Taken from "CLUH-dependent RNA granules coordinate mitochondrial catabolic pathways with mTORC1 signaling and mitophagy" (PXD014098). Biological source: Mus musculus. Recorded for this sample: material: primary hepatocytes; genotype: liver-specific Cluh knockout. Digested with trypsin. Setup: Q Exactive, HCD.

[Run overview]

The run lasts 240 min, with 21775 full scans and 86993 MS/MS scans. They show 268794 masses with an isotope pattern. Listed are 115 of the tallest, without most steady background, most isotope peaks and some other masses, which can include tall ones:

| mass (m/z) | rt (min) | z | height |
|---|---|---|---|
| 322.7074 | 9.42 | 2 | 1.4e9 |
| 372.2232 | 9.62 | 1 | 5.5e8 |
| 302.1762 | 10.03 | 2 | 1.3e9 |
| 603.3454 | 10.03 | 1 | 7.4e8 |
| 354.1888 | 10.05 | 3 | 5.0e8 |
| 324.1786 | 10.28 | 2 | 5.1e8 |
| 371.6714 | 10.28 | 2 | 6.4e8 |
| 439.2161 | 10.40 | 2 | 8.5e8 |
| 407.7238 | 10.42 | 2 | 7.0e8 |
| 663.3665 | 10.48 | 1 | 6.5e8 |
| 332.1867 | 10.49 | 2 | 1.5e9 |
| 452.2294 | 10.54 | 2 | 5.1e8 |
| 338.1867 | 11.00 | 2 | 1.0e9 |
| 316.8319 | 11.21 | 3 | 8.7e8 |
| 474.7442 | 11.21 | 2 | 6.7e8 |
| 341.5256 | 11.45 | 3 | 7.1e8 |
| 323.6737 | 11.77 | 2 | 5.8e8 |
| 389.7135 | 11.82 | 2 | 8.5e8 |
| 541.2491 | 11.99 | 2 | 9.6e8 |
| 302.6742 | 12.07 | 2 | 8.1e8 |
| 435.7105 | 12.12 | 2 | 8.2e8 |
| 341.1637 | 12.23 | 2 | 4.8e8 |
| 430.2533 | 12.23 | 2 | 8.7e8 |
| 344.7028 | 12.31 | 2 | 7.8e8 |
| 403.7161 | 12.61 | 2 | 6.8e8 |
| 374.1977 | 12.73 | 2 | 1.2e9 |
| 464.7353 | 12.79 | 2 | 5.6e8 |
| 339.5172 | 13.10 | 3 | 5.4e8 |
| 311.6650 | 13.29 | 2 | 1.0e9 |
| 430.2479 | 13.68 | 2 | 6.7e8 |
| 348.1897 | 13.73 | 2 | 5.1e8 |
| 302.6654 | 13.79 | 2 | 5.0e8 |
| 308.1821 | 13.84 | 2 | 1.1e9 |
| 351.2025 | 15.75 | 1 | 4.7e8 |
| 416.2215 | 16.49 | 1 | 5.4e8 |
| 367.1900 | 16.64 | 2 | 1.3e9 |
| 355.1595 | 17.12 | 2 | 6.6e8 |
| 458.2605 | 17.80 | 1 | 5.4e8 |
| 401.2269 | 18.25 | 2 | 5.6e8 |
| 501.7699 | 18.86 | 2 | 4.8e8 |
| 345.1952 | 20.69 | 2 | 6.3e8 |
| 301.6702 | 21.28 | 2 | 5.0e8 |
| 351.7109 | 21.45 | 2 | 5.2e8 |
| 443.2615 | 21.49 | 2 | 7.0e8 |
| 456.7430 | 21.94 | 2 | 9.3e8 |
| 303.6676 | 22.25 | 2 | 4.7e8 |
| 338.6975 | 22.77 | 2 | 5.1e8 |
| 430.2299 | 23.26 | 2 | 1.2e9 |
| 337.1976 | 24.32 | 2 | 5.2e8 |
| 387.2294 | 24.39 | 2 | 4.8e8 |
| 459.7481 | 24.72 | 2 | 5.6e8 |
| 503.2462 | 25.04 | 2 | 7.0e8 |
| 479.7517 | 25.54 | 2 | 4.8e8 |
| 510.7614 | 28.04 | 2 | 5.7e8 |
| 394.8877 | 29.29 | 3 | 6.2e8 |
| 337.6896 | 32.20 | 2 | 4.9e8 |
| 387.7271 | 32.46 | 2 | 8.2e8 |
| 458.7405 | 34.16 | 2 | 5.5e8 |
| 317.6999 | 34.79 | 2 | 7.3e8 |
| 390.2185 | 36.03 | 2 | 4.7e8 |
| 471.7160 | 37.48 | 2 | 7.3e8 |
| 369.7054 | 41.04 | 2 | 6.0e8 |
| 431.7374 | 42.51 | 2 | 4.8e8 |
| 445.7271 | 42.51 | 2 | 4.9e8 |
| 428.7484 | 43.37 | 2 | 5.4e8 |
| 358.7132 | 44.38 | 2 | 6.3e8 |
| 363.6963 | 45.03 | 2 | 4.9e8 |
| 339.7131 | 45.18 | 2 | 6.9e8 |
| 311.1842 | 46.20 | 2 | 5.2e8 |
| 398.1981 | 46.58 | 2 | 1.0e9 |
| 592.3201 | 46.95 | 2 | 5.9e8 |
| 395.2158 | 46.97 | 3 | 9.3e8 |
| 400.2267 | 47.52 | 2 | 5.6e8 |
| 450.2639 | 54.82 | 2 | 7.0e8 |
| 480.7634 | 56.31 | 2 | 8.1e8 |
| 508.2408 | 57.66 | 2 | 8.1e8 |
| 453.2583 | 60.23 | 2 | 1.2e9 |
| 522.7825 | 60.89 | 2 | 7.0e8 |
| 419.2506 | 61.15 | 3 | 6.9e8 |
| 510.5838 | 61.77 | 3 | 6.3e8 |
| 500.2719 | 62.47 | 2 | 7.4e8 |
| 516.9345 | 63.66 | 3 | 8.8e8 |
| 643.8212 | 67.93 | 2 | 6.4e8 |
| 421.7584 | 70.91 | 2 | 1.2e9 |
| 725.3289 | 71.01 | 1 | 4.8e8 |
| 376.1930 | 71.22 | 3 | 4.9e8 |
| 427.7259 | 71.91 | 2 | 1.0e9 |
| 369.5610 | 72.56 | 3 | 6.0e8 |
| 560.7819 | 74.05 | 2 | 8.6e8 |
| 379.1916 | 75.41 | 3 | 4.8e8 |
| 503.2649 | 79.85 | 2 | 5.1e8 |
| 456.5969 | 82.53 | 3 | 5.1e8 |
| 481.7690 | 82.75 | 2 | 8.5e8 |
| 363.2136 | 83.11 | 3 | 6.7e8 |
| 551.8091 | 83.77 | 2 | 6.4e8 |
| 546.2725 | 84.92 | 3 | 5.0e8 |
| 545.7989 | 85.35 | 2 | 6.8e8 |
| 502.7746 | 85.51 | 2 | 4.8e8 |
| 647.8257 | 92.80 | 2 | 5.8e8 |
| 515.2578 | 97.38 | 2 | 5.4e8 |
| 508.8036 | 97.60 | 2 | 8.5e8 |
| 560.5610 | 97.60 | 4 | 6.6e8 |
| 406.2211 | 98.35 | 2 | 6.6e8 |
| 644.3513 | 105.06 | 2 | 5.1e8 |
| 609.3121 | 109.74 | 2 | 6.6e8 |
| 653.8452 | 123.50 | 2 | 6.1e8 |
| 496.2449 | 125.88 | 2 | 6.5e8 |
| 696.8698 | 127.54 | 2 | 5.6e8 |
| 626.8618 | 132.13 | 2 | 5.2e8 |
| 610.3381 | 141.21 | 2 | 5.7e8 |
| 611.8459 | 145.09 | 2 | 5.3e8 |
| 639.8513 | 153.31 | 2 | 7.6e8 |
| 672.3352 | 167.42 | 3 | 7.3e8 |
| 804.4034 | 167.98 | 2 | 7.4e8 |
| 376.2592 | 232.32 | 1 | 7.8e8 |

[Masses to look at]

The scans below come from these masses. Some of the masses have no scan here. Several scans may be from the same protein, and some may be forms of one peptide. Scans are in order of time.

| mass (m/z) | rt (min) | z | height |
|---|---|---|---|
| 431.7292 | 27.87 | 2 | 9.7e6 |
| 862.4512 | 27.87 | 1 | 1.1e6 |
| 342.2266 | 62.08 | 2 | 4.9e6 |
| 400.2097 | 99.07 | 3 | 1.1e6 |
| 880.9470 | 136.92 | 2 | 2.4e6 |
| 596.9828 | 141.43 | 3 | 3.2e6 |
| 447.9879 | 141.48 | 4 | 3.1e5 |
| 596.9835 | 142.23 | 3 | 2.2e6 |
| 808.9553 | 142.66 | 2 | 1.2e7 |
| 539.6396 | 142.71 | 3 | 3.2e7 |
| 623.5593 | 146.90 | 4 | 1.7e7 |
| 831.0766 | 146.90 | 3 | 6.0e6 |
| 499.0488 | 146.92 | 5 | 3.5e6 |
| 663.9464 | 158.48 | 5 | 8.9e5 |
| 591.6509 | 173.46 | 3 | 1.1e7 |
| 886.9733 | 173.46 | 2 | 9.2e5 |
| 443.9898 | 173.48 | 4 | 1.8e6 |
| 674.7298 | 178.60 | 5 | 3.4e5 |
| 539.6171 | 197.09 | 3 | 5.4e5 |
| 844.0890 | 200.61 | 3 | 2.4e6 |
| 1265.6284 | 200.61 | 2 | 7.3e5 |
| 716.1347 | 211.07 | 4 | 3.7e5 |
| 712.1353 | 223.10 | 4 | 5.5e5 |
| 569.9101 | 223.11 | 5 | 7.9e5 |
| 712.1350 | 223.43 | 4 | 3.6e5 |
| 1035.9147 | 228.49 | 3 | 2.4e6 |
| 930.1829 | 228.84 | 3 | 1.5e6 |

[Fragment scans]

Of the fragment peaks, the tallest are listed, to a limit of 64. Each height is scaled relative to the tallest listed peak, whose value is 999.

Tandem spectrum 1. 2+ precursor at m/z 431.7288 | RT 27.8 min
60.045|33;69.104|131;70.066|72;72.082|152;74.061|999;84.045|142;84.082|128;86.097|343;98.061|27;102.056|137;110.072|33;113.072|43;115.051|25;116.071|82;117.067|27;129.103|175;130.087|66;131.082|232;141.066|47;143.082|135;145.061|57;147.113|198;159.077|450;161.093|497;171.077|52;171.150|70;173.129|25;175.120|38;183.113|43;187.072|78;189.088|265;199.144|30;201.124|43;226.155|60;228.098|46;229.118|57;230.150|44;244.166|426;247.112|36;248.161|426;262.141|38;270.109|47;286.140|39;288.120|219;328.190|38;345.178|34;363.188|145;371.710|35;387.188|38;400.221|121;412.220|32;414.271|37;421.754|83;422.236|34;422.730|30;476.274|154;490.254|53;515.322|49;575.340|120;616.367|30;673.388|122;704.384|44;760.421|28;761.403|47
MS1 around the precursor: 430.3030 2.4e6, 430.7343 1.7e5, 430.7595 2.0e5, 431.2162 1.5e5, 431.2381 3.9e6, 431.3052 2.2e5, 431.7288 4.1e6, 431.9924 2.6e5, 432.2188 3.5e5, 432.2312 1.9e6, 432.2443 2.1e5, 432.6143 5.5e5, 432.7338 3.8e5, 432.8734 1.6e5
Call: TGEVIDTK
Certainty: secure
Alternative assignments: none in contention
Source protein: Protein FAM3C (Fam3c, Q91VU0)
Matched peaks: y1 at 147.113 | y2 at 248.161 | y3 at 363.188 | y4 at 476.274 | y5 at 575.340 | y6 at 704.384 | y7 at 761.403 | b2 at 159.077 | b3 at 288.120 | b4 at 387.188 | y1-H2O at 129.103 | y1-NH3 at 130.087 | y2-H2O at 230.150 | y3-H2O at 345.178 | b2-H2O at 141.066 | b3-H2O at 270.109 | a1 at 74.061 | a2 at 131.082 | int GE at 187.072 | int EV-CO at 201.124 | int EV at 229.118 | int GEV at 286.140 | int VID at 328.190 | Imm-V at 72.082 | Imm-E-H2O at 84.045 | Imm-K-NH3 at 84.082 | Imm-L/I at 86.097 | Imm-E at 102.056

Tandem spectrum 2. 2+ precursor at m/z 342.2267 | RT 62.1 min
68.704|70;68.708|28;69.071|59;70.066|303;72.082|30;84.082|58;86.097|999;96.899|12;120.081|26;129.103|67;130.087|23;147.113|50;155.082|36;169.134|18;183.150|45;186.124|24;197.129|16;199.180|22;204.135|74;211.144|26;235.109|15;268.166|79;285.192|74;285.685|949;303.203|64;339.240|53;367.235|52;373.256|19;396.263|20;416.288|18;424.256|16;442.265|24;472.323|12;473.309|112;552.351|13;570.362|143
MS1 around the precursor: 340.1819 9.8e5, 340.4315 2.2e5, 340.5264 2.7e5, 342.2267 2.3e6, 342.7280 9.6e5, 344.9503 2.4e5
Call: IPGLVGK
Certainty: secure
Alternative assignments: none in contention
Source protein: Cytochrome P450 (Cyp2d22, Q9JKY7)
Matched peaks: y1 at 147.113 | y2 at 204.135 | y3 at 303.203 | y4 at 416.288 | y5 at 473.309 | y6 at 570.362 | y6++ at 285.685 | b2 at 211.144 | b3 at 268.166 | y1-H2O at 129.103 | y1-NH3 at 130.087 | y2-H2O at 186.124 | y3-H2O at 285.192 | a2 at 183.150 | int PG at 155.082 | int PGLV at 367.235 | int PGLVG at 424.256 | Imm-P at 70.066 | Imm-V at 72.082 | Imm-K-NH3 at 84.082 | Imm-L/I at 86.097

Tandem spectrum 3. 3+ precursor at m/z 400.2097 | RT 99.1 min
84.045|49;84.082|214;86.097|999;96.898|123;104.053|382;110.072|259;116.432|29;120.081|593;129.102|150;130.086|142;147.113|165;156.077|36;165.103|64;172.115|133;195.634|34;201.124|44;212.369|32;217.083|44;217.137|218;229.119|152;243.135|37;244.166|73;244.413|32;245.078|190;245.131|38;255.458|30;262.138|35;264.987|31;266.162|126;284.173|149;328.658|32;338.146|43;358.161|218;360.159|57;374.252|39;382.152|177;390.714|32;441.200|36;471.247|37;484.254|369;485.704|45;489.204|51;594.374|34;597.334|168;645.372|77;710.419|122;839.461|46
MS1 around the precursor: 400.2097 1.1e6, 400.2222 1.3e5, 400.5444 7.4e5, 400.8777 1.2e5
Call: MLDELLAEHK
Certainty: secure
Alternative assignments: none in contention
Source protein: Cytochrome P450 (Cyp2d22, Q9JKY7)
Matched peaks: y1 at 147.113 | y2 at 284.173 | y4 at 484.254 | y5 at 597.334 | y6 at 710.419 | y7 at 839.461 | b2 at 245.131 | b3 at 360.159 | b4 at 489.204 | y1-H2O at 129.102 | y1-NH3 at 130.086 | y2-H2O at 266.162 | a2 at 217.137 | int LD-CO at 201.124 | int DE-CO at 217.083 | int LD at 229.119 | int EL at 243.135 | int DE at 245.078 | int AEH at 338.146 | int LDE at 358.161 | int LDEL at 471.247 | Imm-E-H2O at 84.045 | Imm-K-NH3 at 84.082 | Imm-L/I at 86.097 | Imm-M at 104.053 | Imm-H at 110.072

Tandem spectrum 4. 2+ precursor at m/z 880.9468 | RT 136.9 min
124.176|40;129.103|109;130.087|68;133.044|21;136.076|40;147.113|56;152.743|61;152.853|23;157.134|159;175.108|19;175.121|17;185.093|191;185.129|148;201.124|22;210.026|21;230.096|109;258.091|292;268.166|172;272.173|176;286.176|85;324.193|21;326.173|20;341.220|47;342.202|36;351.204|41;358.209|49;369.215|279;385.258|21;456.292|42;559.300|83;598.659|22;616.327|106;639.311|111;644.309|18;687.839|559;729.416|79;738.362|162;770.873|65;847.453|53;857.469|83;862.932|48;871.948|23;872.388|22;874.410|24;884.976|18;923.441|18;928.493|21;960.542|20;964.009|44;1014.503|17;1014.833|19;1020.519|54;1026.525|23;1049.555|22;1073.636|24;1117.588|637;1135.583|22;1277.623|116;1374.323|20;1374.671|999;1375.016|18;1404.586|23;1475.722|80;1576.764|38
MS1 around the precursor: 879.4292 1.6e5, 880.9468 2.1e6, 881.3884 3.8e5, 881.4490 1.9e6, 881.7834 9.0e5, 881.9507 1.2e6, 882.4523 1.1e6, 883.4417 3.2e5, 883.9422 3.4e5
Call: ALTTPC[Carbamidomethyl]PYQLC[Carbamidomethyl]ALPR
Certainty: secure
Alternative assignments: none in contention
Source protein: Cytochrome P450 (Cyp2d22, Q9JKY7)
Matched peaks: y1 at 175.121 | y2 at 272.173 | y3 at 385.258 | y4 at 456.292 | y5 at 616.327 | y6 at 729.416 | y7 at 857.469 | y9 at 1117.588 | y9++ at 559.300 | y10 at 1277.623 | y10++ at 639.311 | y11 at 1374.671 | y11++ at 687.839 | y12 at 1475.722 | y12++ at 738.362 | y13 at 1576.764 | b2 at 185.129 | b3 at 286.176 | b6 at 644.309 | b3-H2O at 268.166 | b4-H2O at 369.215 | a2 at 157.134 | precursor-H2O++ at 871.948 | int PC[Carbamidomethyl]-CO at 230.096 | int PC[Carbamidomethyl] at 258.091 | Imm-C(cam) at 133.044 | Imm-Y at 136.076

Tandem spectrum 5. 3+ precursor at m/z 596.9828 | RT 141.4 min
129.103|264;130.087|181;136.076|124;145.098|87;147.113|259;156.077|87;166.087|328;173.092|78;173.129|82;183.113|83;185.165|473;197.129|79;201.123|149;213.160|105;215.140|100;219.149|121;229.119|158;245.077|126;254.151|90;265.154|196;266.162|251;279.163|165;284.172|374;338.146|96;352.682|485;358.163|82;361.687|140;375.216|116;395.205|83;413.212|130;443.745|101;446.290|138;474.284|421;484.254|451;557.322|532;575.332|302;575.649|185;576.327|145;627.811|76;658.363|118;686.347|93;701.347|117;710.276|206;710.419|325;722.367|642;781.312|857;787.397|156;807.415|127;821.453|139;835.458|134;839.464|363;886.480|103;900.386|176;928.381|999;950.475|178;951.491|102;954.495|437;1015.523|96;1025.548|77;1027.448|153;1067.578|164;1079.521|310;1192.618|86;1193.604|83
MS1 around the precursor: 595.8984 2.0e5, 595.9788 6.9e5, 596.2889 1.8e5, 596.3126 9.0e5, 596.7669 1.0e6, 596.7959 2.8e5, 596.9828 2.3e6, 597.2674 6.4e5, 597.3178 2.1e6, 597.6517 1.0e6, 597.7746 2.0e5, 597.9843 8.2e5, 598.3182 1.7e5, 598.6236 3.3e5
Relative to scan 3, this peptide measures about 590.32 Da heavier. Recurring here: that scan's y1, y2, y4, y6 and y7. Shifted by that mass: scan 3's b2 to 835.458 (b7 here), b3 to 950.475 (b8 here), b4 to 1079.521 (b9 here).
Call: RAFVTM[Oxidation]LDELLAEHK
Certainty: secure
Alternative assignments: none in contention
Source protein: Cytochrome P450 (Cyp2d22, Q9JKY7)
Matched peaks: y1 at 147.113 | y2 at 284.172 | y3 at 413.212 | y4 at 484.254 | y6 at 710.419 | y7 at 839.464 | y8 at 954.495 | y9 at 1067.578 | b3 at 375.216 | b4 at 474.284 | b5 at 575.332 | b6 at 722.367 | b6++ at 361.687 | b7 at 835.458 | b8 at 950.475 | b9 at 1079.521 | b10 at 1192.618 | y1-H2O at 129.103 | y1-NH3 at 130.087 | y2-H2O at 266.162 | y3-H2O at 395.205 | y7-H2O at 821.453 | b5-H2O at 557.322 | b5-H2O++ at 279.163 | b6-H2O++ at 352.682 | b8-CH4SO at 886.480 | b9-CH4SO at 1015.523 | a4 at 446.290 | precursor-CH4SO+++ at 575.649 | int VT-CO at 173.129 | int VT-H2O at 183.113 | int VT at 201.123 | int LD at 229.119 | int DE at 245.077 | int AEH at 338.146 | int LDE at 358.163

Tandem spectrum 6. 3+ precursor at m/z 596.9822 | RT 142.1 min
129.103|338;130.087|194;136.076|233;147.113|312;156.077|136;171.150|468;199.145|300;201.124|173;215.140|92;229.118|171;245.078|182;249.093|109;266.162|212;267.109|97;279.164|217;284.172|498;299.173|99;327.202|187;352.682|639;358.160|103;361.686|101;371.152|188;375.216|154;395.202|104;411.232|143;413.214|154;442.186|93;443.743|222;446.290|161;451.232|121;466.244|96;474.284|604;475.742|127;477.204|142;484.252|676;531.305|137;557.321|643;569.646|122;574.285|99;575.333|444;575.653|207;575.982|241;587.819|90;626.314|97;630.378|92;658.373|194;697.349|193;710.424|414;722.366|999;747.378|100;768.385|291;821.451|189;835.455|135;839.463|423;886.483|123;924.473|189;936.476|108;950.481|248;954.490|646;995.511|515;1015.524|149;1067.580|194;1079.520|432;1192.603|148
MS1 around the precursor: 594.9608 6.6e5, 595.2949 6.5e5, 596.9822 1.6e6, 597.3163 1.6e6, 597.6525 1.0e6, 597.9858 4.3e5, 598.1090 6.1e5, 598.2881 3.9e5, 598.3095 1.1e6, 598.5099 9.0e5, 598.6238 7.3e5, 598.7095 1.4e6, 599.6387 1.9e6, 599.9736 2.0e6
The same precursor as scan 5. The peaks in common include scan 5's y1, y2, y3, y4, y6, y7, y8 and y9.
Call: RAFVTM[Oxidation]LDELLAEHK
Certainty: secure
Alternative assignments: none in contention
Source protein: Cytochrome P450 (Cyp2d22, Q9JKY7)
Matched peaks: y1 at 147.113 | y2 at 284.172 | y3 at 413.214 | y4 at 484.252 | y5++ at 299.173 | y6 at 710.424 | y7 at 839.463 | y8 at 954.490 | y9 at 1067.580 | b3 at 375.216 | b4 at 474.284 | b5 at 575.333 | b6 at 722.366 | b6++ at 361.686 | b7 at 835.455 | b8 at 950.481 | b8++ at 475.742 | b9 at 1079.520 | b10 at 1192.603 | y1-H2O at 129.103 | y1-NH3 at 130.087 | y2-H2O at 266.162 | y3-H2O at 395.202 | y4-H2O at 466.244 | y7-H2O at 821.451 | y7-H2O++ at 411.232 | y8-H2O at 936.476 | b5-H2O at 557.321 | b5-H2O++ at 279.164 | b6-CH4SO at 658.373 | b6-H2O++ at 352.682 | b8-CH4SO at 886.483 | b9-CH4SO at 1015.524 | a4 at 446.290 | precursor-CH4SO+++ at 575.653 | int VT at 201.124 | int LD at 229.118 | int DE at 245.078 | int TM[Oxidation] at 249.093 | int EH at 267.109 | int LDE at 358.160 | int LAEH at 451.232 | int TM[Oxidation]LD at 477.204 | precursor-CH4SO+++ isotope at 575.982

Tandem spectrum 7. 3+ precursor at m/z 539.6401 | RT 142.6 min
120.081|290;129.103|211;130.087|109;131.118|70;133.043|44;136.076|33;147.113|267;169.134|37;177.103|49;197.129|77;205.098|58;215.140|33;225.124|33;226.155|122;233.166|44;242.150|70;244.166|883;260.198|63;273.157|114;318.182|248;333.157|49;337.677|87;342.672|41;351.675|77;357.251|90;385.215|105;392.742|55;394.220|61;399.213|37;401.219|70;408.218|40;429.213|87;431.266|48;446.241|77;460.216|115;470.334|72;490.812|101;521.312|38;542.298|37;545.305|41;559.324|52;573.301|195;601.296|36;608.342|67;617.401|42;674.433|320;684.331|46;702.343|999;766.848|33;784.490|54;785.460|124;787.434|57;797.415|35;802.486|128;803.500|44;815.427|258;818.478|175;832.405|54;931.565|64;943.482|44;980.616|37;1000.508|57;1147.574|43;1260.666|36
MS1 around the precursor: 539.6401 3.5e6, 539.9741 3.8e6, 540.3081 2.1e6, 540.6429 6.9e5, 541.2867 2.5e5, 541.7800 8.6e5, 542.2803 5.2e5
Call: TSRDIELQGFLIPK
Certainty: secure
Alternative assignments: none in contention
Source protein: Cytochrome P450 (Cyp2d22, Q9JKY7)
Matched peaks: y1 at 147.113 | y2 at 244.166 | y3 at 357.251 | y4 at 470.334 | y5 at 617.401 | y7 at 802.486 | b4 at 460.216 | b5 at 573.301 | b6 at 702.343 | b6++ at 351.675 | b7 at 815.427 | b7++ at 408.218 | b8 at 943.482 | b9 at 1000.508 | b10 at 1147.574 | b11 at 1260.666 | y1-H2O at 129.103 | y1-NH3 at 130.087 | y2-H2O at 226.155 | y7-NH3 at 785.460 | b6-H2O at 684.331 | b6-H2O++ at 342.672 | b7-H2O at 797.415 | b7-H2O++ at 399.213 | a5 at 545.305 | a7 at 787.434 | int GF-CO at 177.103 | int GF at 205.098 | int LQ at 242.150 | int GFL at 318.182 | int QGF at 333.157 | int GFLI at 431.266 | int LQGF at 446.241 | Imm-F at 120.081

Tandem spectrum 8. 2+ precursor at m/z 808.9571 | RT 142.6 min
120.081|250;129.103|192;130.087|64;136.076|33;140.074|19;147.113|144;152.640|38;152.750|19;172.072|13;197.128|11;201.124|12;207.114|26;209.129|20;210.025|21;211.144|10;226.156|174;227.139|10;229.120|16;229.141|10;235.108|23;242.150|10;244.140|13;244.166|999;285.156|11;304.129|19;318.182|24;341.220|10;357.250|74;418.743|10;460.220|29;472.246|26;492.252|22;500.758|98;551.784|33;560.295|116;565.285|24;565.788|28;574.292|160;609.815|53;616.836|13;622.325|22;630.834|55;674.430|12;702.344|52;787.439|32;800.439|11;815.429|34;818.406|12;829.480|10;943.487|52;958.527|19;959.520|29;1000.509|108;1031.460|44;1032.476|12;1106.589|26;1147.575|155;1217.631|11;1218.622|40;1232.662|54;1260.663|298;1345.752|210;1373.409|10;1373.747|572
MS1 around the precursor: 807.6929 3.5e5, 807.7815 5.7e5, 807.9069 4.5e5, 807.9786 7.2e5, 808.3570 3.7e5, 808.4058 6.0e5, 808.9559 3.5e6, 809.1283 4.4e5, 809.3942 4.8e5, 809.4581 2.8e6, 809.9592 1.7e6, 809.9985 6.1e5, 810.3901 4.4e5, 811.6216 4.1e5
Same neutral mass as scan 7, in a different charge state and at about the same time. Recurring here: that scan's b7, b8, b9, b10, b11, y1, y2 and y3.
Call: TSRDIELQGFLIPK
Certainty: secure
Alternative assignments: none in contention
Source protein: Cytochrome P450 (Cyp2d22, Q9JKY7)
Matched peaks: y1 at 147.113 | y2 at 244.166 | y3 at 357.250 | y6 at 674.430 | b4 at 460.220 | b6 at 702.344 | b7 at 815.429 | b8 at 943.487 | b8++ at 472.246 | b9 at 1000.509 | b9++ at 500.758 | b10 at 1147.575 | b10++ at 574.292 | b11 at 1260.663 | b11++ at 630.834 | b12 at 1373.747 | y1-H2O at 129.103 | y1-NH3 at 130.087 | y2-H2O at 226.156 | y2-NH3 at 227.139 | b10-H2O++ at 565.285 | b11-NH3++ at 622.325 | a11 at 1232.662 | a12 at 1345.752 | precursor-NH3++ at 800.439 | int DI-CO at 201.124 | int IP at 211.144 | int DI at 229.120 | int LQ at 242.150 | int SR at 244.140 | int GFL at 318.182 | Imm-F at 120.081 | b10-H2O++ isotope at 565.788

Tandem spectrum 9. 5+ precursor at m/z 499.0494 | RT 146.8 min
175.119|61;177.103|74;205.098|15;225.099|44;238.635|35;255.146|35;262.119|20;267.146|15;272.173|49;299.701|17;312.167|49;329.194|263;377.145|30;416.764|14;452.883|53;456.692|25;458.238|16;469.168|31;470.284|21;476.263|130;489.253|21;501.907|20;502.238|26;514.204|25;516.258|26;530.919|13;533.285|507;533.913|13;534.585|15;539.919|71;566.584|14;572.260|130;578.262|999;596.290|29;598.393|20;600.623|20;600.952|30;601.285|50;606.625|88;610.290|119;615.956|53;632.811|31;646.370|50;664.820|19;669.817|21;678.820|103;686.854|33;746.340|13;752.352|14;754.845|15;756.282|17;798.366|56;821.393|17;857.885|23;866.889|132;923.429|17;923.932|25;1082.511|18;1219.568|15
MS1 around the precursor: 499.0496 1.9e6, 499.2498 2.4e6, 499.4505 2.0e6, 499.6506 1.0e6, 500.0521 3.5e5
Call: HSEDTADRPPLHFNDLLGFGPR
Certainty: secure
Alternative assignments: none in contention
Source protein: Cytochrome P450 (Cyp2d22, Q9JKY7)
Matched peaks: y1 at 175.119 | y2 at 272.173 | y3 at 329.194 | y4 at 476.263 | y4++ at 238.635 | y5 at 533.285 | y5++ at 267.146 | y6 at 646.370 | b2 at 225.099 | b4 at 469.168 | b7 at 756.282 | b8++ at 456.692 | b11 at 1219.568 | b11++ at 610.290 | b12++ at 678.820 | b12+++ at 452.883 | b13++ at 752.352 | b13+++ at 501.907 | b14+++ at 539.919 | b15++ at 866.889 | b15+++ at 578.262 | b16++ at 923.429 | b16+++ at 615.956 | y2-NH3 at 255.146 | y3-NH3 at 312.167 | y5-NH3 at 516.258 | b11-H2O++ at 601.285 | b12-H2O++ at 669.817 | b15-H2O++ at 857.885 | int GF-CO at 177.103 | int GF at 205.098 | int FN at 262.119 | int FND at 377.145 | int HFND at 514.204 | b13+++ isotope at 502.238 | b16++ isotope at 923.932

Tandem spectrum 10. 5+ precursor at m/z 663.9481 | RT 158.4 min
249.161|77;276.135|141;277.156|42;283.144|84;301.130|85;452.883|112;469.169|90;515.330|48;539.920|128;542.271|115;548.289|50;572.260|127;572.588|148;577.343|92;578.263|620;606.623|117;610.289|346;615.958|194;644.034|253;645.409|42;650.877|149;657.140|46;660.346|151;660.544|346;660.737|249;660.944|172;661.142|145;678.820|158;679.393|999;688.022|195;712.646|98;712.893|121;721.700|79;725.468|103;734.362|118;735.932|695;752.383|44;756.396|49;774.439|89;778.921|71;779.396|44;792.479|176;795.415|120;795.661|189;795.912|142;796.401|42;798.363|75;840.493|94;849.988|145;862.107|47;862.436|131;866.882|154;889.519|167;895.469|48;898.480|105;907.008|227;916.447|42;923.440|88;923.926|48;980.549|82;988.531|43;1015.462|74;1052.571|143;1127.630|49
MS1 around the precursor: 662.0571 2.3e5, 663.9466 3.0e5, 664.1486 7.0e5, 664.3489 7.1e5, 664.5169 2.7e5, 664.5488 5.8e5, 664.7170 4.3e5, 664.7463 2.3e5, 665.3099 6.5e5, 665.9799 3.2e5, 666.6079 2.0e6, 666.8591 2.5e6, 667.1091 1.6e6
Relative to scan 9, the neutral mass is about 824.49 Da heavier. Recurring here: scan 9's b11++, b12++, b12+++, b14+++, b15++, b15+++, b16++ and b16+++. Moved by the same mass, divided by the ion's charge: that scan's y4++ to 650.877 (y12++ here), y5++ to 679.393 (y13++ here).
Call: HSEDTADRPPLHFNDLLGFGPRSQGIVLAR
Certainty: probable
Alternative assignments: none in contention
Source protein: Cytochrome P450 (Cyp2d22, Q9JKY7)
Matched peaks: y11++ at 577.343 | y12++ at 650.877 | y13++ at 679.393 | y14++ at 735.932 | y15++ at 792.479 | y16++ at 849.988 | y17++ at 907.008 | y18++ at 980.549 | b4 at 469.169 | b11++ at 610.289 | b12++ at 678.820 | b12+++ at 452.883 | b14+++ at 539.920 | b15++ at 866.882 | b15+++ at 578.263 | b16++ at 923.440 | b16+++ at 615.958 | precursor-H2O^5 at 660.346 | precursor-NH3^5 at 660.544

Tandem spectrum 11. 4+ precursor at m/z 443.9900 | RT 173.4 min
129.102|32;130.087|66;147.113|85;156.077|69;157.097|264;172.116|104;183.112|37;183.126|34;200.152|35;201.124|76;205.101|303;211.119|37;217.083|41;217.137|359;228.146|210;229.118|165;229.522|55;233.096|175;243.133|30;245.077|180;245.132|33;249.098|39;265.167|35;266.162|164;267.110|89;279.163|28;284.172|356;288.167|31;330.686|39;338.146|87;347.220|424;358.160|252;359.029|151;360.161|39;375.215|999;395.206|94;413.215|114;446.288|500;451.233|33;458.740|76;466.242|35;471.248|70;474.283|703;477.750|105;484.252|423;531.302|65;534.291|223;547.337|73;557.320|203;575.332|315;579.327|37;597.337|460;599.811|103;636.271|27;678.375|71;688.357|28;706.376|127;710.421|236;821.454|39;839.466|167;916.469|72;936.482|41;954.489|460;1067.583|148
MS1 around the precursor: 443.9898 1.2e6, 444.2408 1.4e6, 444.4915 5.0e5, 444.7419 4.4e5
Against scan 6, the neutral mass is about 15.99 Da lighter. Recurring here: scan 6's y1, y2, y3, y4, y6, y7, y8 and y9. Shifted by that mass: that scan's b6 to 706.376.
Call: RAFVTMLDELLAEHK
Certainty: secure
Alternative assignments: none in contention
Source protein: Cytochrome P450 (Cyp2d22, Q9JKY7)
Matched peaks: y1 at 147.113 | y2 at 284.172 | y3 at 413.215 | y4 at 484.252 | y5 at 597.337 | y6 at 710.421 | y7 at 839.466 | y8 at 954.489 | y8++ at 477.750 | y9 at 1067.583 | y9++ at 534.291 | y10++ at 599.811 | b2 at 228.146 | b3 at 375.215 | b4 at 474.283 | b5 at 575.332 | b5++ at 288.167 | b6 at 706.376 | y1-H2O at 129.102 | y1-NH3 at 130.087 | y2-H2O at 266.162 | y3-H2O at 395.206 | y4-H2O at 466.242 | y5-H2O at 579.327 | y7-H2O at 821.454 | y8-H2O at 936.482 | b2-NH3 at 211.119 | b5-H2O at 557.320 | b5-H2O++ at 279.163 | b6-H2O at 688.357 | b8-H2O at 916.469 | b8-H2O++ at 458.740 | a2 at 200.152 | a3 at 347.220 | a4 at 446.288 | a5 at 547.337 | a6 at 678.375 | int VT-H2O at 183.112 | int VT at 201.124 | int TM-CO at 205.101 | int DE-CO at 217.083 | int ML-CO at 217.137 | int LD at 229.118 | int TM at 233.096 | int EL at 243.133 | int DE at 245.077 | int ML at 245.132 | int EH-H2O at 249.098 | int EH at 267.110 | int AEH at 338.146 | int LDE at 358.160 | int MLD at 360.161 | int LAEH at 451.233 | int LDEL at 471.248

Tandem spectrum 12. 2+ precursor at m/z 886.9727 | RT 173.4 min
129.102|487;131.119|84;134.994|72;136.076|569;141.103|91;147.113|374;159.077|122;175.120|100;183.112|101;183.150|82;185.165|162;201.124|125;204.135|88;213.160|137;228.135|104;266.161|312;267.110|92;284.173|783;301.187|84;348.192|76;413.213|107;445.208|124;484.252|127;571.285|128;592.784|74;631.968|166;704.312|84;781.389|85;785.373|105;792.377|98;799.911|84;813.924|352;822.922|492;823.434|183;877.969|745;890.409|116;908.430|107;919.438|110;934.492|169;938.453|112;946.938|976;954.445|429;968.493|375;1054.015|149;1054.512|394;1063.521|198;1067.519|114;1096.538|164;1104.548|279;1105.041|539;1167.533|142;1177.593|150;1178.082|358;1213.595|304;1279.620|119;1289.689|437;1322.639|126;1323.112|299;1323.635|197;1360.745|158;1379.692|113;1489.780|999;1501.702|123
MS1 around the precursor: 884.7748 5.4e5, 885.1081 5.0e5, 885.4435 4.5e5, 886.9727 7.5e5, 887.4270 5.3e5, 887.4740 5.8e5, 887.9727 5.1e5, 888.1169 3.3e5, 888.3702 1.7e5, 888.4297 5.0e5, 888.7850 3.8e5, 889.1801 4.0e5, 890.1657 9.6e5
Same neutral mass as scan 11, at another charge and at about the same time. Shared peaks include scan 11's y1, y2, y3 and y4.
Call: RAFVTMLDELLAEHK
Certainty: probable
Alternative assignments: none in contention
Source protein: Cytochrome P450 (Cyp2d22, Q9JKY7)
Matched peaks: y1 at 147.113 | y2 at 284.173 | y3 at 413.213 | y4 at 484.252 | b8 at 934.492 | b9 at 1063.521 | b11 at 1289.689 | b12 at 1360.745 | b13 at 1489.780 | b14++ at 813.924 | y1-H2O at 129.102 | y2-H2O at 266.161 | y14-H2O++ at 799.911 | precursor-H2O++ at 877.969 | int FVT at 348.192

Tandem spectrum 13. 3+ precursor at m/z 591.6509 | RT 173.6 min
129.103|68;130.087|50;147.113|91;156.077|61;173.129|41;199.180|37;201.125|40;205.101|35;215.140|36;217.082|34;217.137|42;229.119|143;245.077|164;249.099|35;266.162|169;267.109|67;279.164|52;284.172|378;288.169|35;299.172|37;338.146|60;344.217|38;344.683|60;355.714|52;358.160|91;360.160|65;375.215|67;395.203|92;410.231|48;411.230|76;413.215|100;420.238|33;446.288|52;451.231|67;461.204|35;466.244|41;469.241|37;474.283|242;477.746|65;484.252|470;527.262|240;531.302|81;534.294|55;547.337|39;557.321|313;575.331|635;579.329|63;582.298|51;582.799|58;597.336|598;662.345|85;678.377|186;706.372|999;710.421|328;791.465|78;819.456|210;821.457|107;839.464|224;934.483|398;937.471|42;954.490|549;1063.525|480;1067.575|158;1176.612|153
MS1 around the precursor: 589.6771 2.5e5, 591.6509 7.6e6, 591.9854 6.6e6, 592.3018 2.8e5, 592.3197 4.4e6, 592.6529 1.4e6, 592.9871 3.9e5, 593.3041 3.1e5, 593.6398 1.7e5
Same neutral mass as scan 12, at another charge and at about the same time. The peaks in common include that scan's b8, b9, y1, y2, y3 and y4.
Call: RAFVTMLDELLAEHK
Certainty: secure
Alternative assignments: none in contention
Source protein: Cytochrome P450 (Cyp2d22, Q9JKY7)
Matched peaks: y1 at 147.113 | y2 at 284.172 | y3 at 413.215 | y4 at 484.252 | y5 at 597.336 | y5++ at 299.172 | y6 at 710.421 | y6++ at 355.714 | y7 at 839.464 | y7++ at 420.238 | y8 at 954.490 | y8++ at 477.746 | y9 at 1067.575 | y9++ at 534.294 | b3 at 375.215 | b4 at 474.283 | b5 at 575.331 | b5++ at 288.169 | b6 at 706.372 | b7 at 819.456 | b7++ at 410.231 | b8 at 934.483 | b9 at 1063.525 | b10 at 1176.612 | y1-H2O at 129.103 | y1-NH3 at 130.087 | y2-H2O at 266.162 | y3-H2O at 395.203 | y4-H2O at 466.244 | y5-H2O at 579.329 | y7-H2O at 821.457 | y7-H2O++ at 411.230 | y8-NH3 at 937.471 | y8-NH3++ at 469.241 | b5-H2O at 557.321 | b5-H2O++ at 279.164 | b6-H2O++ at 344.683 | a4 at 446.288 | a5 at 547.337 | a6 at 678.377 | a7 at 791.465 | int VT-CO at 173.129 | int VT at 201.125 | int DE-CO at 217.082 | int LD at 229.119 | int DE at 245.077 | int EH-H2O at 249.099 | int EH at 267.109 | int AEH at 338.146 | int LDE at 358.160 | int MLD at 360.160 | int LAEH at 451.231 | int TMLD at 461.204

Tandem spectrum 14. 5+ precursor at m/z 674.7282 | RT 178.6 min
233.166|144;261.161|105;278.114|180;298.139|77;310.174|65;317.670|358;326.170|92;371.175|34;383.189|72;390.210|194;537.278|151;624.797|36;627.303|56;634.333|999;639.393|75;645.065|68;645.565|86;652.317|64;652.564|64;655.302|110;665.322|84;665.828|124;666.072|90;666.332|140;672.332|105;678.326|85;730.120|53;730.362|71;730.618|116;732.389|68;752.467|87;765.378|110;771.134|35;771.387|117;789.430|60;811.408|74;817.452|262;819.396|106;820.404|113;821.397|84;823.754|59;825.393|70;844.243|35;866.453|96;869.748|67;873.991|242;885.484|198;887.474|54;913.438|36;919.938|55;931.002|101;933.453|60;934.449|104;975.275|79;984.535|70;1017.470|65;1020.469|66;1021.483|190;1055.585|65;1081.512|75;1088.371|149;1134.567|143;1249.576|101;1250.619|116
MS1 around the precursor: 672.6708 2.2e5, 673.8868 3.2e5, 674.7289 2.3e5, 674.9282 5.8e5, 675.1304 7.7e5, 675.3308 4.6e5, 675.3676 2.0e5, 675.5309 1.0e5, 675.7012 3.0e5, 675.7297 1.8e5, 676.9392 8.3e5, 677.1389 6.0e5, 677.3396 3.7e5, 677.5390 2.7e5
Call: PLC[Carbamidomethyl]FHPEHFLDAQGHFVKPEAFMPFSAGR
Certainty: probable
Alternative assignments: none in contention
Source protein: Cytochrome P450 (Cyp2d22, Q9JKY7)
Matched peaks: y4 at 390.210 | y5 at 537.278 | y6 at 634.333 | y6++ at 317.670 | y7 at 765.378 | y7++ at 383.189 | b3 at 371.175 | b5 at 655.302 | b14++ at 825.393 | b17+++ at 678.326 | int PEA at 298.139

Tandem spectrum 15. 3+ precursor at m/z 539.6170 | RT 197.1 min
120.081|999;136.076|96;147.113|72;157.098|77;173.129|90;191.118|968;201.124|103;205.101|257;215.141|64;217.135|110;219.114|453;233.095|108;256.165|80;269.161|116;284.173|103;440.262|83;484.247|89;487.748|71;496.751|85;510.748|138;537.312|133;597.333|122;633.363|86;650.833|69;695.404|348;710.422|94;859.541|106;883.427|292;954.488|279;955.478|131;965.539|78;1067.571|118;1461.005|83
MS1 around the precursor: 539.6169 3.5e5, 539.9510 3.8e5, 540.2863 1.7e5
Relative to scan 12, this peptide measures about 156.10 Da lighter. Shared peaks include that scan's y1, y2 and y4.
Call: AFVTMLDELLAEHK
Certainty: secure
Alternative assignments: none in contention
Source protein: Cytochrome P450 (Cyp2d22, Q9JKY7)
Matched peaks: y1 at 147.113 | y2 at 284.173 | y4 at 484.247 | y5 at 597.333 | y6 at 710.422 | y8 at 954.488 | y9 at 1067.571 | b2 at 219.114 | a2 at 191.118 | int VT-CO at 173.129 | int VT at 201.124 | int TM-CO at 205.101 | int TM at 233.095 | Imm-F at 120.081

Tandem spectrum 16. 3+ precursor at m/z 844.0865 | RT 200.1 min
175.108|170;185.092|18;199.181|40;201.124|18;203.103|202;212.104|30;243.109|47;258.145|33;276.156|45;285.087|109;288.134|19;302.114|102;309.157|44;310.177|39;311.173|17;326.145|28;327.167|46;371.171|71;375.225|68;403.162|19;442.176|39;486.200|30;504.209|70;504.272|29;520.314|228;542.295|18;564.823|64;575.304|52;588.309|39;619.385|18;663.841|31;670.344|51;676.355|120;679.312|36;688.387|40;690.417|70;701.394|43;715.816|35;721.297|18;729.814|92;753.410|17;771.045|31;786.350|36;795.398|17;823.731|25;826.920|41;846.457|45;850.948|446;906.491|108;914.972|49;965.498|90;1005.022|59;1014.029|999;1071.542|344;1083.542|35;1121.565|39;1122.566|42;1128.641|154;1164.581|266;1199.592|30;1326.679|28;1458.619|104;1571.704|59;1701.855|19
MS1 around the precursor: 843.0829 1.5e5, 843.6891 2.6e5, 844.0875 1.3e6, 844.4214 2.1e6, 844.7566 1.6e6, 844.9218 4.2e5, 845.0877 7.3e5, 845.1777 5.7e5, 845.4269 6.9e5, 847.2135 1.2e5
Call: TTWDPTQPPRDLTDAFLAEVEK
Certainty: secure
Alternative assignments: none in contention
Source protein: Cytochrome P450 (Cyp2d22, Q9JKY7)
Matched peaks: y2 at 276.156 | y3 at 375.225 | y4 at 504.272 | y5 at 575.304 | y6 at 688.387 | y8 at 906.491 | y10 at 1122.566 | y15++ at 850.948 | y16++ at 914.972 | y17++ at 965.498 | y18++ at 1014.029 | y19++ at 1071.542 | y20++ at 1164.581 | b2 at 203.103 | b4 at 504.209 | y2-H2O at 258.145 | y18-H2O++ at 1005.022 | b2-H2O at 185.092 | b3-H2O at 371.171 | b4-H2O at 486.200 | a2 at 175.108 | int TW at 288.134 | int WD at 302.114 | int PTQ-H2O at 309.157 | int PTQ at 327.167 | int TWD at 403.162

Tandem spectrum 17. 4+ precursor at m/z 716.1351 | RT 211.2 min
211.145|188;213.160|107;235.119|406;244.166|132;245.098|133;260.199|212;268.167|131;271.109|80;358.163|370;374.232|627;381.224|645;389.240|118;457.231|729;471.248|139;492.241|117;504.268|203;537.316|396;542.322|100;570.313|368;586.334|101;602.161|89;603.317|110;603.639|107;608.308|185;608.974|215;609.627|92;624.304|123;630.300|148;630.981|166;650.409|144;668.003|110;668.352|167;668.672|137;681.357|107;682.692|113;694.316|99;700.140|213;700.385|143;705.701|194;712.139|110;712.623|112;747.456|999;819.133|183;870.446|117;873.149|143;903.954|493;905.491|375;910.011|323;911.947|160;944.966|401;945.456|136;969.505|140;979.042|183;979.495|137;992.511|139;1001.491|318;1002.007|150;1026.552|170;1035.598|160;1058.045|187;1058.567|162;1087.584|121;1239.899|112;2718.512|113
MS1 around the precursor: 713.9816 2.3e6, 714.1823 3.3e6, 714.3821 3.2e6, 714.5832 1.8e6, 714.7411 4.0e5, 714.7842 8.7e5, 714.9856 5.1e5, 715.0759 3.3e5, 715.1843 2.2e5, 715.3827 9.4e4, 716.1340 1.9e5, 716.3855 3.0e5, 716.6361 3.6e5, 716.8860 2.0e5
Call: M[Oxidation]PYTNAVIHEVQRFADILPLGVPHK
Certainty: probable
Alternative assignments: none in contention
Source protein: Cytochrome P450 (Cyp2d22, Q9JKY7)
Matched peaks: y3 at 381.224 | y5 at 537.316 | y6 at 650.409 | y7 at 747.456 | y7++ at 374.232 | y16++ at 910.011 | y23+++ at 873.149 | y24+++ at 905.491 | b2 at 245.098 | b16++ at 944.966 | b16+++ at 630.300 | b17++ at 1001.491 | b17+++ at 668.003 | b18++ at 1058.045 | b18+++ at 705.701 | b17-H2O++ at 992.511 | precursor-CH4SO++++ at 700.140 | int PLG at 268.167 | precursor-CH4SO++++ isotope at 700.385

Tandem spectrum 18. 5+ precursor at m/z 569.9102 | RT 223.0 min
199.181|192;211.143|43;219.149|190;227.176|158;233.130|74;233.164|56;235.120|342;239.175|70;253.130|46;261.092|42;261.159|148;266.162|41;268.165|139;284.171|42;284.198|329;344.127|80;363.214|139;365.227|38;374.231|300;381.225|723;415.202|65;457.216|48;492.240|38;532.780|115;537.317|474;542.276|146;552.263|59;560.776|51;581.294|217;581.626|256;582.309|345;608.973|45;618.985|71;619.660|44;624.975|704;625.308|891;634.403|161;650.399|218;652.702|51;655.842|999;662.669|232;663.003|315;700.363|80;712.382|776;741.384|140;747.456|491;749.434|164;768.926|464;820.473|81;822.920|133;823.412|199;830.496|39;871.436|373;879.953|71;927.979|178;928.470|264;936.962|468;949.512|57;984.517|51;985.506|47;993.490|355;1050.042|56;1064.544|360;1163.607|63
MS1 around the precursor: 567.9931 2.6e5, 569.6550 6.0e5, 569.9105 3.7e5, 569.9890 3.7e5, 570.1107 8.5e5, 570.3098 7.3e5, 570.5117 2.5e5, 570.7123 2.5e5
Against scan 17, this peptide measures about 16.00 Da lighter. Shared peaks include that scan's y3, y5, y6, y7 and y7++. Shifted by that mass, divided by the ion's charge: that scan's b16++ to 936.962, b16+++ to 624.975, b17++ to 993.490, b17+++ to 662.669, b18++ to 1050.042.
Call: MPYTNAVIHEVQRFADILPLGVPHK
Certainty: probable
Alternative assignments: none in contention
Source protein: Cytochrome P450 (Cyp2d22, Q9JKY7)
Matched peaks: y2 at 284.171 | y3 at 381.225 | y5 at 537.317 | y6 at 650.399 | y7 at 747.456 | y7++ at 374.231 | y17+++ at 652.702 | b16++ at 936.962 | b16+++ at 624.975 | b17++ at 993.490 | b17+++ at 662.669 | b18++ at 1050.042 | b18+++ at 700.363 | y2-H2O at 266.162 | y3-H2O at 363.214 | int PLG at 268.165 | b16+++ isotope at 625.308 | b17+++ isotope at 663.003
Probably co-isolated: GLLLFVDEADAFLRK [z=3] - b3 at 284.198 | y5 at 634.403 | y6 at 749.434 | y7 at 820.473 | y8 at 949.512 | y9 at 1064.544 | y10 at 1163.607

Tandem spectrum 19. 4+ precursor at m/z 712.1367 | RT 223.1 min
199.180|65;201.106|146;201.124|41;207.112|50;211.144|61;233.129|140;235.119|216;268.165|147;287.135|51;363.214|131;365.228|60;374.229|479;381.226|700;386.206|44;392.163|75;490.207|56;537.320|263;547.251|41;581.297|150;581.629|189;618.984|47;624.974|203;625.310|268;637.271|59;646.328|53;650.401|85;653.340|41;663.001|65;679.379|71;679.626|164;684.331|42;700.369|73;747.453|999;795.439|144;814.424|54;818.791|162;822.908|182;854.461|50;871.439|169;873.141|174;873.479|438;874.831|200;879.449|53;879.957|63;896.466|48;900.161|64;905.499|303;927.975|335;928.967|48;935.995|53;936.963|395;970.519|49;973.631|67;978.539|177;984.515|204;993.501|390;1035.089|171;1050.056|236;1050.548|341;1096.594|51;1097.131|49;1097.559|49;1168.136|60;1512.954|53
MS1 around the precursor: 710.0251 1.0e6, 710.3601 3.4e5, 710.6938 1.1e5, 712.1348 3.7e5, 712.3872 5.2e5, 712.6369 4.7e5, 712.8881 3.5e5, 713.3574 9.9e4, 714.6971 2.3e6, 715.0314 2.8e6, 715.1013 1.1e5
Same neutral mass as scan 18, in a different charge state and at about the same time. The peaks in common include scan 18's b17++, b18++, b18+++, y3, y5, y6, y7 and y7++.
Call: MPYTNAVIHEVQRFADILPLGVPHK
Certainty: secure
Alternative assignments: none in contention
Source protein: Cytochrome P450 (Cyp2d22, Q9JKY7)
Matched peaks: y3 at 381.226 | y5 at 537.320 | y6 at 650.401 | y7 at 747.453 | y7++ at 374.229 | y9 at 973.631 | y17++ at 978.539 | y18++ at 1035.089 | y22+++ at 818.791 | y23+++ at 873.141 | y24+++ at 905.499 | y24++++ at 679.379 | b3 at 392.163 | b15++ at 879.449 | b16++ at 936.963 | b16+++ at 624.974 | b17++ at 993.501 | b18++ at 1050.056 | b18+++ at 700.369 | y3-H2O at 363.214 | y21-H2O++ at 1168.136 | a2 at 201.106 | int LP at 211.144 | int PH at 235.119 | int PLG at 268.165 | int TNA at 287.135 | int TNAV at 386.206 | int PYTNA at 547.251 | b16+++ isotope at 625.310 | y24++++ isotope at 679.626 | y23+++ isotope at 873.479 | b15++ isotope at 879.957

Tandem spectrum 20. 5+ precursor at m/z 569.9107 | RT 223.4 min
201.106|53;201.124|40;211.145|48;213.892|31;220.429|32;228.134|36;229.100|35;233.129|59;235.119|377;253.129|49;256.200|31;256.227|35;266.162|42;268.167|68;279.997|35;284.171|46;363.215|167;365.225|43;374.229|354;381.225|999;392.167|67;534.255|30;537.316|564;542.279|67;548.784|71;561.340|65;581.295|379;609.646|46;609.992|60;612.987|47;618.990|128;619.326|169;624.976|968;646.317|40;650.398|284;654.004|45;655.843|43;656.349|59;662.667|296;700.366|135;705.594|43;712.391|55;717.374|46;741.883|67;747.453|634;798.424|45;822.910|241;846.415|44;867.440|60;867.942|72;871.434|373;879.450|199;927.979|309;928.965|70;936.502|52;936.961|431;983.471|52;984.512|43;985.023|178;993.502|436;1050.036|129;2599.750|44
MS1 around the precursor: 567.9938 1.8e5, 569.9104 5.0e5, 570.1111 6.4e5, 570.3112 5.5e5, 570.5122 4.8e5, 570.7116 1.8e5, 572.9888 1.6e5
Same neutral mass as scan 19, at another charge and at about the same time. Recurring here: that scan's b17++, b18++, b18+++, y3, y5, y6, y7 and y7++.
Call: MPYTNAVIHEVQRFADILPLGVPHK
Certainty: probable
Alternative assignments: none in contention
Source protein: Cytochrome P450 (Cyp2d22, Q9JKY7)
Matched peaks: y2 at 284.171 | y3 at 381.225 | y5 at 537.316 | y6 at 650.398 | y7 at 747.453 | y7++ at 374.229 | b2 at 229.100 | b3 at 392.167 | b15++ at 879.450 | b16++ at 936.961 | b16+++ at 624.976 | b17++ at 993.502 | b17+++ at 662.667 | b18++ at 1050.036 | b18+++ at 700.366 | y2-H2O at 266.162 | y3-H2O at 363.215 | b17-H2O++ at 984.512 | a2 at 201.106 | int LP at 211.145 | int VQ at 228.134 | int PH at 235.119 | int PLG at 268.167 | int PYTNAV at 646.317

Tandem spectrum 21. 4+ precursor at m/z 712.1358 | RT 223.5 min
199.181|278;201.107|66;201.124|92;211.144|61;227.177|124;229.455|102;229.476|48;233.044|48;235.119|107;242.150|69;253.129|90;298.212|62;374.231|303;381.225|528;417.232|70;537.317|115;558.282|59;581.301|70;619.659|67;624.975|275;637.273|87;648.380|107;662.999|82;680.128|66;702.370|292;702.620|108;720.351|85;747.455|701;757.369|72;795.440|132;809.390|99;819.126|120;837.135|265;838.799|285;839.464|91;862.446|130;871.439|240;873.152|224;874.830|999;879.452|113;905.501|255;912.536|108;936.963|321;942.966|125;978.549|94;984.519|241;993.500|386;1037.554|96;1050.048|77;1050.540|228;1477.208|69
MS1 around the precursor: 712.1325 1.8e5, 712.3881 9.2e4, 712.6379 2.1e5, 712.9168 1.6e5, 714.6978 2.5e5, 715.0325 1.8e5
Same neutral mass as scan 18, at another charge and at about the same time. Recurring here: that scan's b16++, b16+++, b17++, b18++, y3, y5, y7 and y7++.
Call: MPYTNAVIHEVQRFADILPLGVPHK
Certainty: probable
Alternative assignments: none in contention
Source protein: Cytochrome P450 (Cyp2d22, Q9JKY7)
Matched peaks: y3 at 381.225 | y5 at 537.317 | y7 at 747.455 | y7++ at 374.231 | y17++ at 978.549 | y23+++ at 873.152 | y24+++ at 905.501 | b15++ at 879.452 | b16++ at 936.963 | b16+++ at 624.975 | b17++ at 993.500 | b18++ at 1050.048 | a2 at 201.107

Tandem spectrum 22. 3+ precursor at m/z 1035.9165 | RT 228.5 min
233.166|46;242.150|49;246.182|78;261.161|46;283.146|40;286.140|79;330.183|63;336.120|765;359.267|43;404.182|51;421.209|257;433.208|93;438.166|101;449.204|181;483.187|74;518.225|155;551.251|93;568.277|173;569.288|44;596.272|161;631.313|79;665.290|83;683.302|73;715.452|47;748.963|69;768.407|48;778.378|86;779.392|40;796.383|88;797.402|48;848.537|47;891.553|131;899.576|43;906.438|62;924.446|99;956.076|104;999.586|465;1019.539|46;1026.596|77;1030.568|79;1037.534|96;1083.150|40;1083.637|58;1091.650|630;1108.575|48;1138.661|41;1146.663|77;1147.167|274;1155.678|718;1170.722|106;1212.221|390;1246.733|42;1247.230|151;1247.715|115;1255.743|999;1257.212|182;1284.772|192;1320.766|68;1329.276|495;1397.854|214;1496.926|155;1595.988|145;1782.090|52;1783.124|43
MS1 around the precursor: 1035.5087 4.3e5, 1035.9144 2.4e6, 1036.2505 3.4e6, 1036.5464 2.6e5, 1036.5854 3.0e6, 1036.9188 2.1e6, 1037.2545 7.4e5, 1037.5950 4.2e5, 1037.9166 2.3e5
Call: YGDLFSLQLASESVVVLNGLTALREALVK
Certainty: secure
Alternative assignments: none in contention
Source protein: Cytochrome P450 (Cyp2d22, Q9JKY7)
Matched peaks: y2 at 246.182 | y3 at 359.267 | y6 at 715.452 | y8 at 899.576 | y11 at 1170.722 | y12 at 1284.772 | y13 at 1397.854 | y14 at 1496.926 | y14++ at 748.963 | y15 at 1595.988 | y17 at 1782.090 | y17++ at 891.553 | y18++ at 956.076 | y19++ at 999.586 | y21++ at 1091.650 | y22++ at 1155.678 | y23++ at 1212.221 | y24++ at 1255.743 | y25++ at 1329.276 | b3 at 336.120 | b4 at 449.204 | b5 at 596.272 | b6 at 683.302 | b7 at 796.383 | b8 at 924.446 | b9 at 1037.534 | b10 at 1108.575 | y20-NH3++ at 1026.596 | y21-NH3++ at 1083.150 | y22-H2O++ at 1146.663 | y22-NH3++ at 1147.167 | y24-H2O++ at 1246.733 | y24-NH3++ at 1247.230 | y25-NH3++ at 1320.766 | b6-H2O at 665.290 | b7-H2O at 778.378 | b8-H2O at 906.438 | b9-H2O at 1019.539 | a4 at 421.209 | a5 at 568.277 | int LF-CO at 233.166 | int LQ at 242.150 | int LF at 261.161 | int GDL at 286.140 | int GDLF at 433.208

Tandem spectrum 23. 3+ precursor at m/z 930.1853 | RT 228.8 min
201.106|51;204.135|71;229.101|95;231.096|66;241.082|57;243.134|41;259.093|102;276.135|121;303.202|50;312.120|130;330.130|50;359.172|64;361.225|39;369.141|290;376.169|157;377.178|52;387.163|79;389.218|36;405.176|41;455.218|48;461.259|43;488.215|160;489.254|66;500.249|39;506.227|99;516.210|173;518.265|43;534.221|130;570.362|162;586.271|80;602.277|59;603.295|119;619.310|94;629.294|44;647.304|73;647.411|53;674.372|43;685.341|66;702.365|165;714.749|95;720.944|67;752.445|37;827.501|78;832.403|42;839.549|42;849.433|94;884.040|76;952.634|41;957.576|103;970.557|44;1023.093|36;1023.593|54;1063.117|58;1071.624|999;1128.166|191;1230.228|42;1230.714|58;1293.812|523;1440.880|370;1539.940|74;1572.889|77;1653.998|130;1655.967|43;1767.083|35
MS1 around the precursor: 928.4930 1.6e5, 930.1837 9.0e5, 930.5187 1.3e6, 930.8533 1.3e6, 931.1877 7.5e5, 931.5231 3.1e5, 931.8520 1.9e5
Relative to scan 2, this peptide measures about 2105.10 Da heavier. Recurring here: that scan's y2, y3 and y6.
Call: EEAGFLPMFLNVFPMLLRIPGLVGK
Certainty: secure
Alternative assignments: none in contention
Source protein: Cytochrome P450 (Cyp2d22, Q9JKY7)
Matched peaks: y2 at 204.135 | y3 at 303.202 | y6 at 570.362 | y8 at 839.549 | y9 at 952.634 | y12 at 1293.812 | y12++ at 647.411 | y13 at 1440.880 | y13++ at 720.944 | y14 at 1539.940 | y15 at 1653.998 | y15++ at 827.501 | y16 at 1767.083 | y16++ at 884.040 | y17++ at 957.576 | y18++ at 1023.093 | y19++ at 1071.624 | y20++ at 1128.166 | b2 at 259.093 | b3 at 330.130 | b5 at 534.221 | b6 at 647.304 | y19-NH3++ at 1063.117 | b2-H2O at 241.082 | b3-H2O at 312.120 | b4-H2O at 369.141 | b5-H2O at 516.210 | b6-H2O at 629.294 | a2 at 231.096 | a5 at 506.227 | a6 at 619.310 | int PM-CO at 201.106 | int PM at 229.101 | int AGF at 276.135 | int PMF at 376.169 | int AGFL at 389.218 | int EAGF at 405.176 | int FLPM at 489.254 | int PMFLN at 603.295 | int PMFLNV at 702.365 | y18++ isotope at 1023.593

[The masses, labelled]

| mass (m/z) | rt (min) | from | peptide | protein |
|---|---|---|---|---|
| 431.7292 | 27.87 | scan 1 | TGEVIDTK | Fam3c |
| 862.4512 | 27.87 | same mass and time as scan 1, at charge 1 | TGEVIDTK | Fam3c |
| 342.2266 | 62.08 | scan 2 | IPGLVGK | Cyp2d22 |
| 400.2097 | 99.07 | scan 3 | MLDELLAEHK | Cyp2d22 |
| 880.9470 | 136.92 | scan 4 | ALTTPC[Carbamidomethyl]PYQLC[Carbamidomethyl]ALPR | Cyp2d22 |
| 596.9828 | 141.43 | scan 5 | RAFVTM[Oxidation]LDELLAEHK | Cyp2d22 |
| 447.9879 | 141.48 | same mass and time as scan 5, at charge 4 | RAFVTM[Oxidation]LDELLAEHK | Cyp2d22 |
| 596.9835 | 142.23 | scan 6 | RAFVTM[Oxidation]LDELLAEHK | Cyp2d22 |
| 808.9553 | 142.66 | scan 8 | TSRDIELQGFLIPK | Cyp2d22 |
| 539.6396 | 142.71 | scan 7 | TSRDIELQGFLIPK | Cyp2d22 |
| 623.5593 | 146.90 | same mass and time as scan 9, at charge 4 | HSEDTADRPPLHFNDLLGFGPR | Cyp2d22 |
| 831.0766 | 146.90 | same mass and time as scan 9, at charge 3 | HSEDTADRPPLHFNDLLGFGPR | Cyp2d22 |
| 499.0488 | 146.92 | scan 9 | HSEDTADRPPLHFNDLLGFGPR | Cyp2d22 |
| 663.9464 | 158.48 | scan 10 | HSEDTADRPPLHFNDLLGFGPRSQGIVLAR | Cyp2d22 |
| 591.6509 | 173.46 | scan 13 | RAFVTMLDELLAEHK | Cyp2d22 |
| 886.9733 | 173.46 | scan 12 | RAFVTMLDELLAEHK | Cyp2d22 |
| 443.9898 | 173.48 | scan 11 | RAFVTMLDELLAEHK | Cyp2d22 |
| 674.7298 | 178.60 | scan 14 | PLC[Carbamidomethyl]FHPEHFLDAQGHFVKPEAFMPFSAGR | Cyp2d22 |
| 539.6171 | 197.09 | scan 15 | AFVTMLDELLAEHK | Cyp2d22 |
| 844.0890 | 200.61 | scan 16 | TTWDPTQPPRDLTDAFLAEVEK | Cyp2d22 |
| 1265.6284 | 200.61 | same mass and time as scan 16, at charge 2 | TTWDPTQPPRDLTDAFLAEVEK | Cyp2d22 |
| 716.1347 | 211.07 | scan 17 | M[Oxidation]PYTNAVIHEVQRFADILPLGVPHK | Cyp2d22 |
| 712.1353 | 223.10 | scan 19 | MPYTNAVIHEVQRFADILPLGVPHK | Cyp2d22 |
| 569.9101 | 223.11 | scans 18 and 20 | MPYTNAVIHEVQRFADILPLGVPHK | Cyp2d22 |
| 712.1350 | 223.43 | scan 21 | MPYTNAVIHEVQRFADILPLGVPHK | Cyp2d22 |
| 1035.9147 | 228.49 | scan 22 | YGDLFSLQLASESVVVLNGLTALREALVK | Cyp2d22 |
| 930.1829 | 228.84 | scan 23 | EEAGFLPMFLNVFPMLLRIPGLVGK | Cyp2d22 |

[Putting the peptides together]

- Scans 2, 3, 4, 5, 6, 7, 8, 9, 10, 11, 12, 13, 14, 15, 16, 17, 18, 19, 20, 21, 22 and 23: 13 peptides of Cytochrome P450 (Cyp2d22, Q9JKY7). These scans cover residues 68-126, 218-242, 248-284, 356-394, 415-443 and 486-500 of its 500 residues.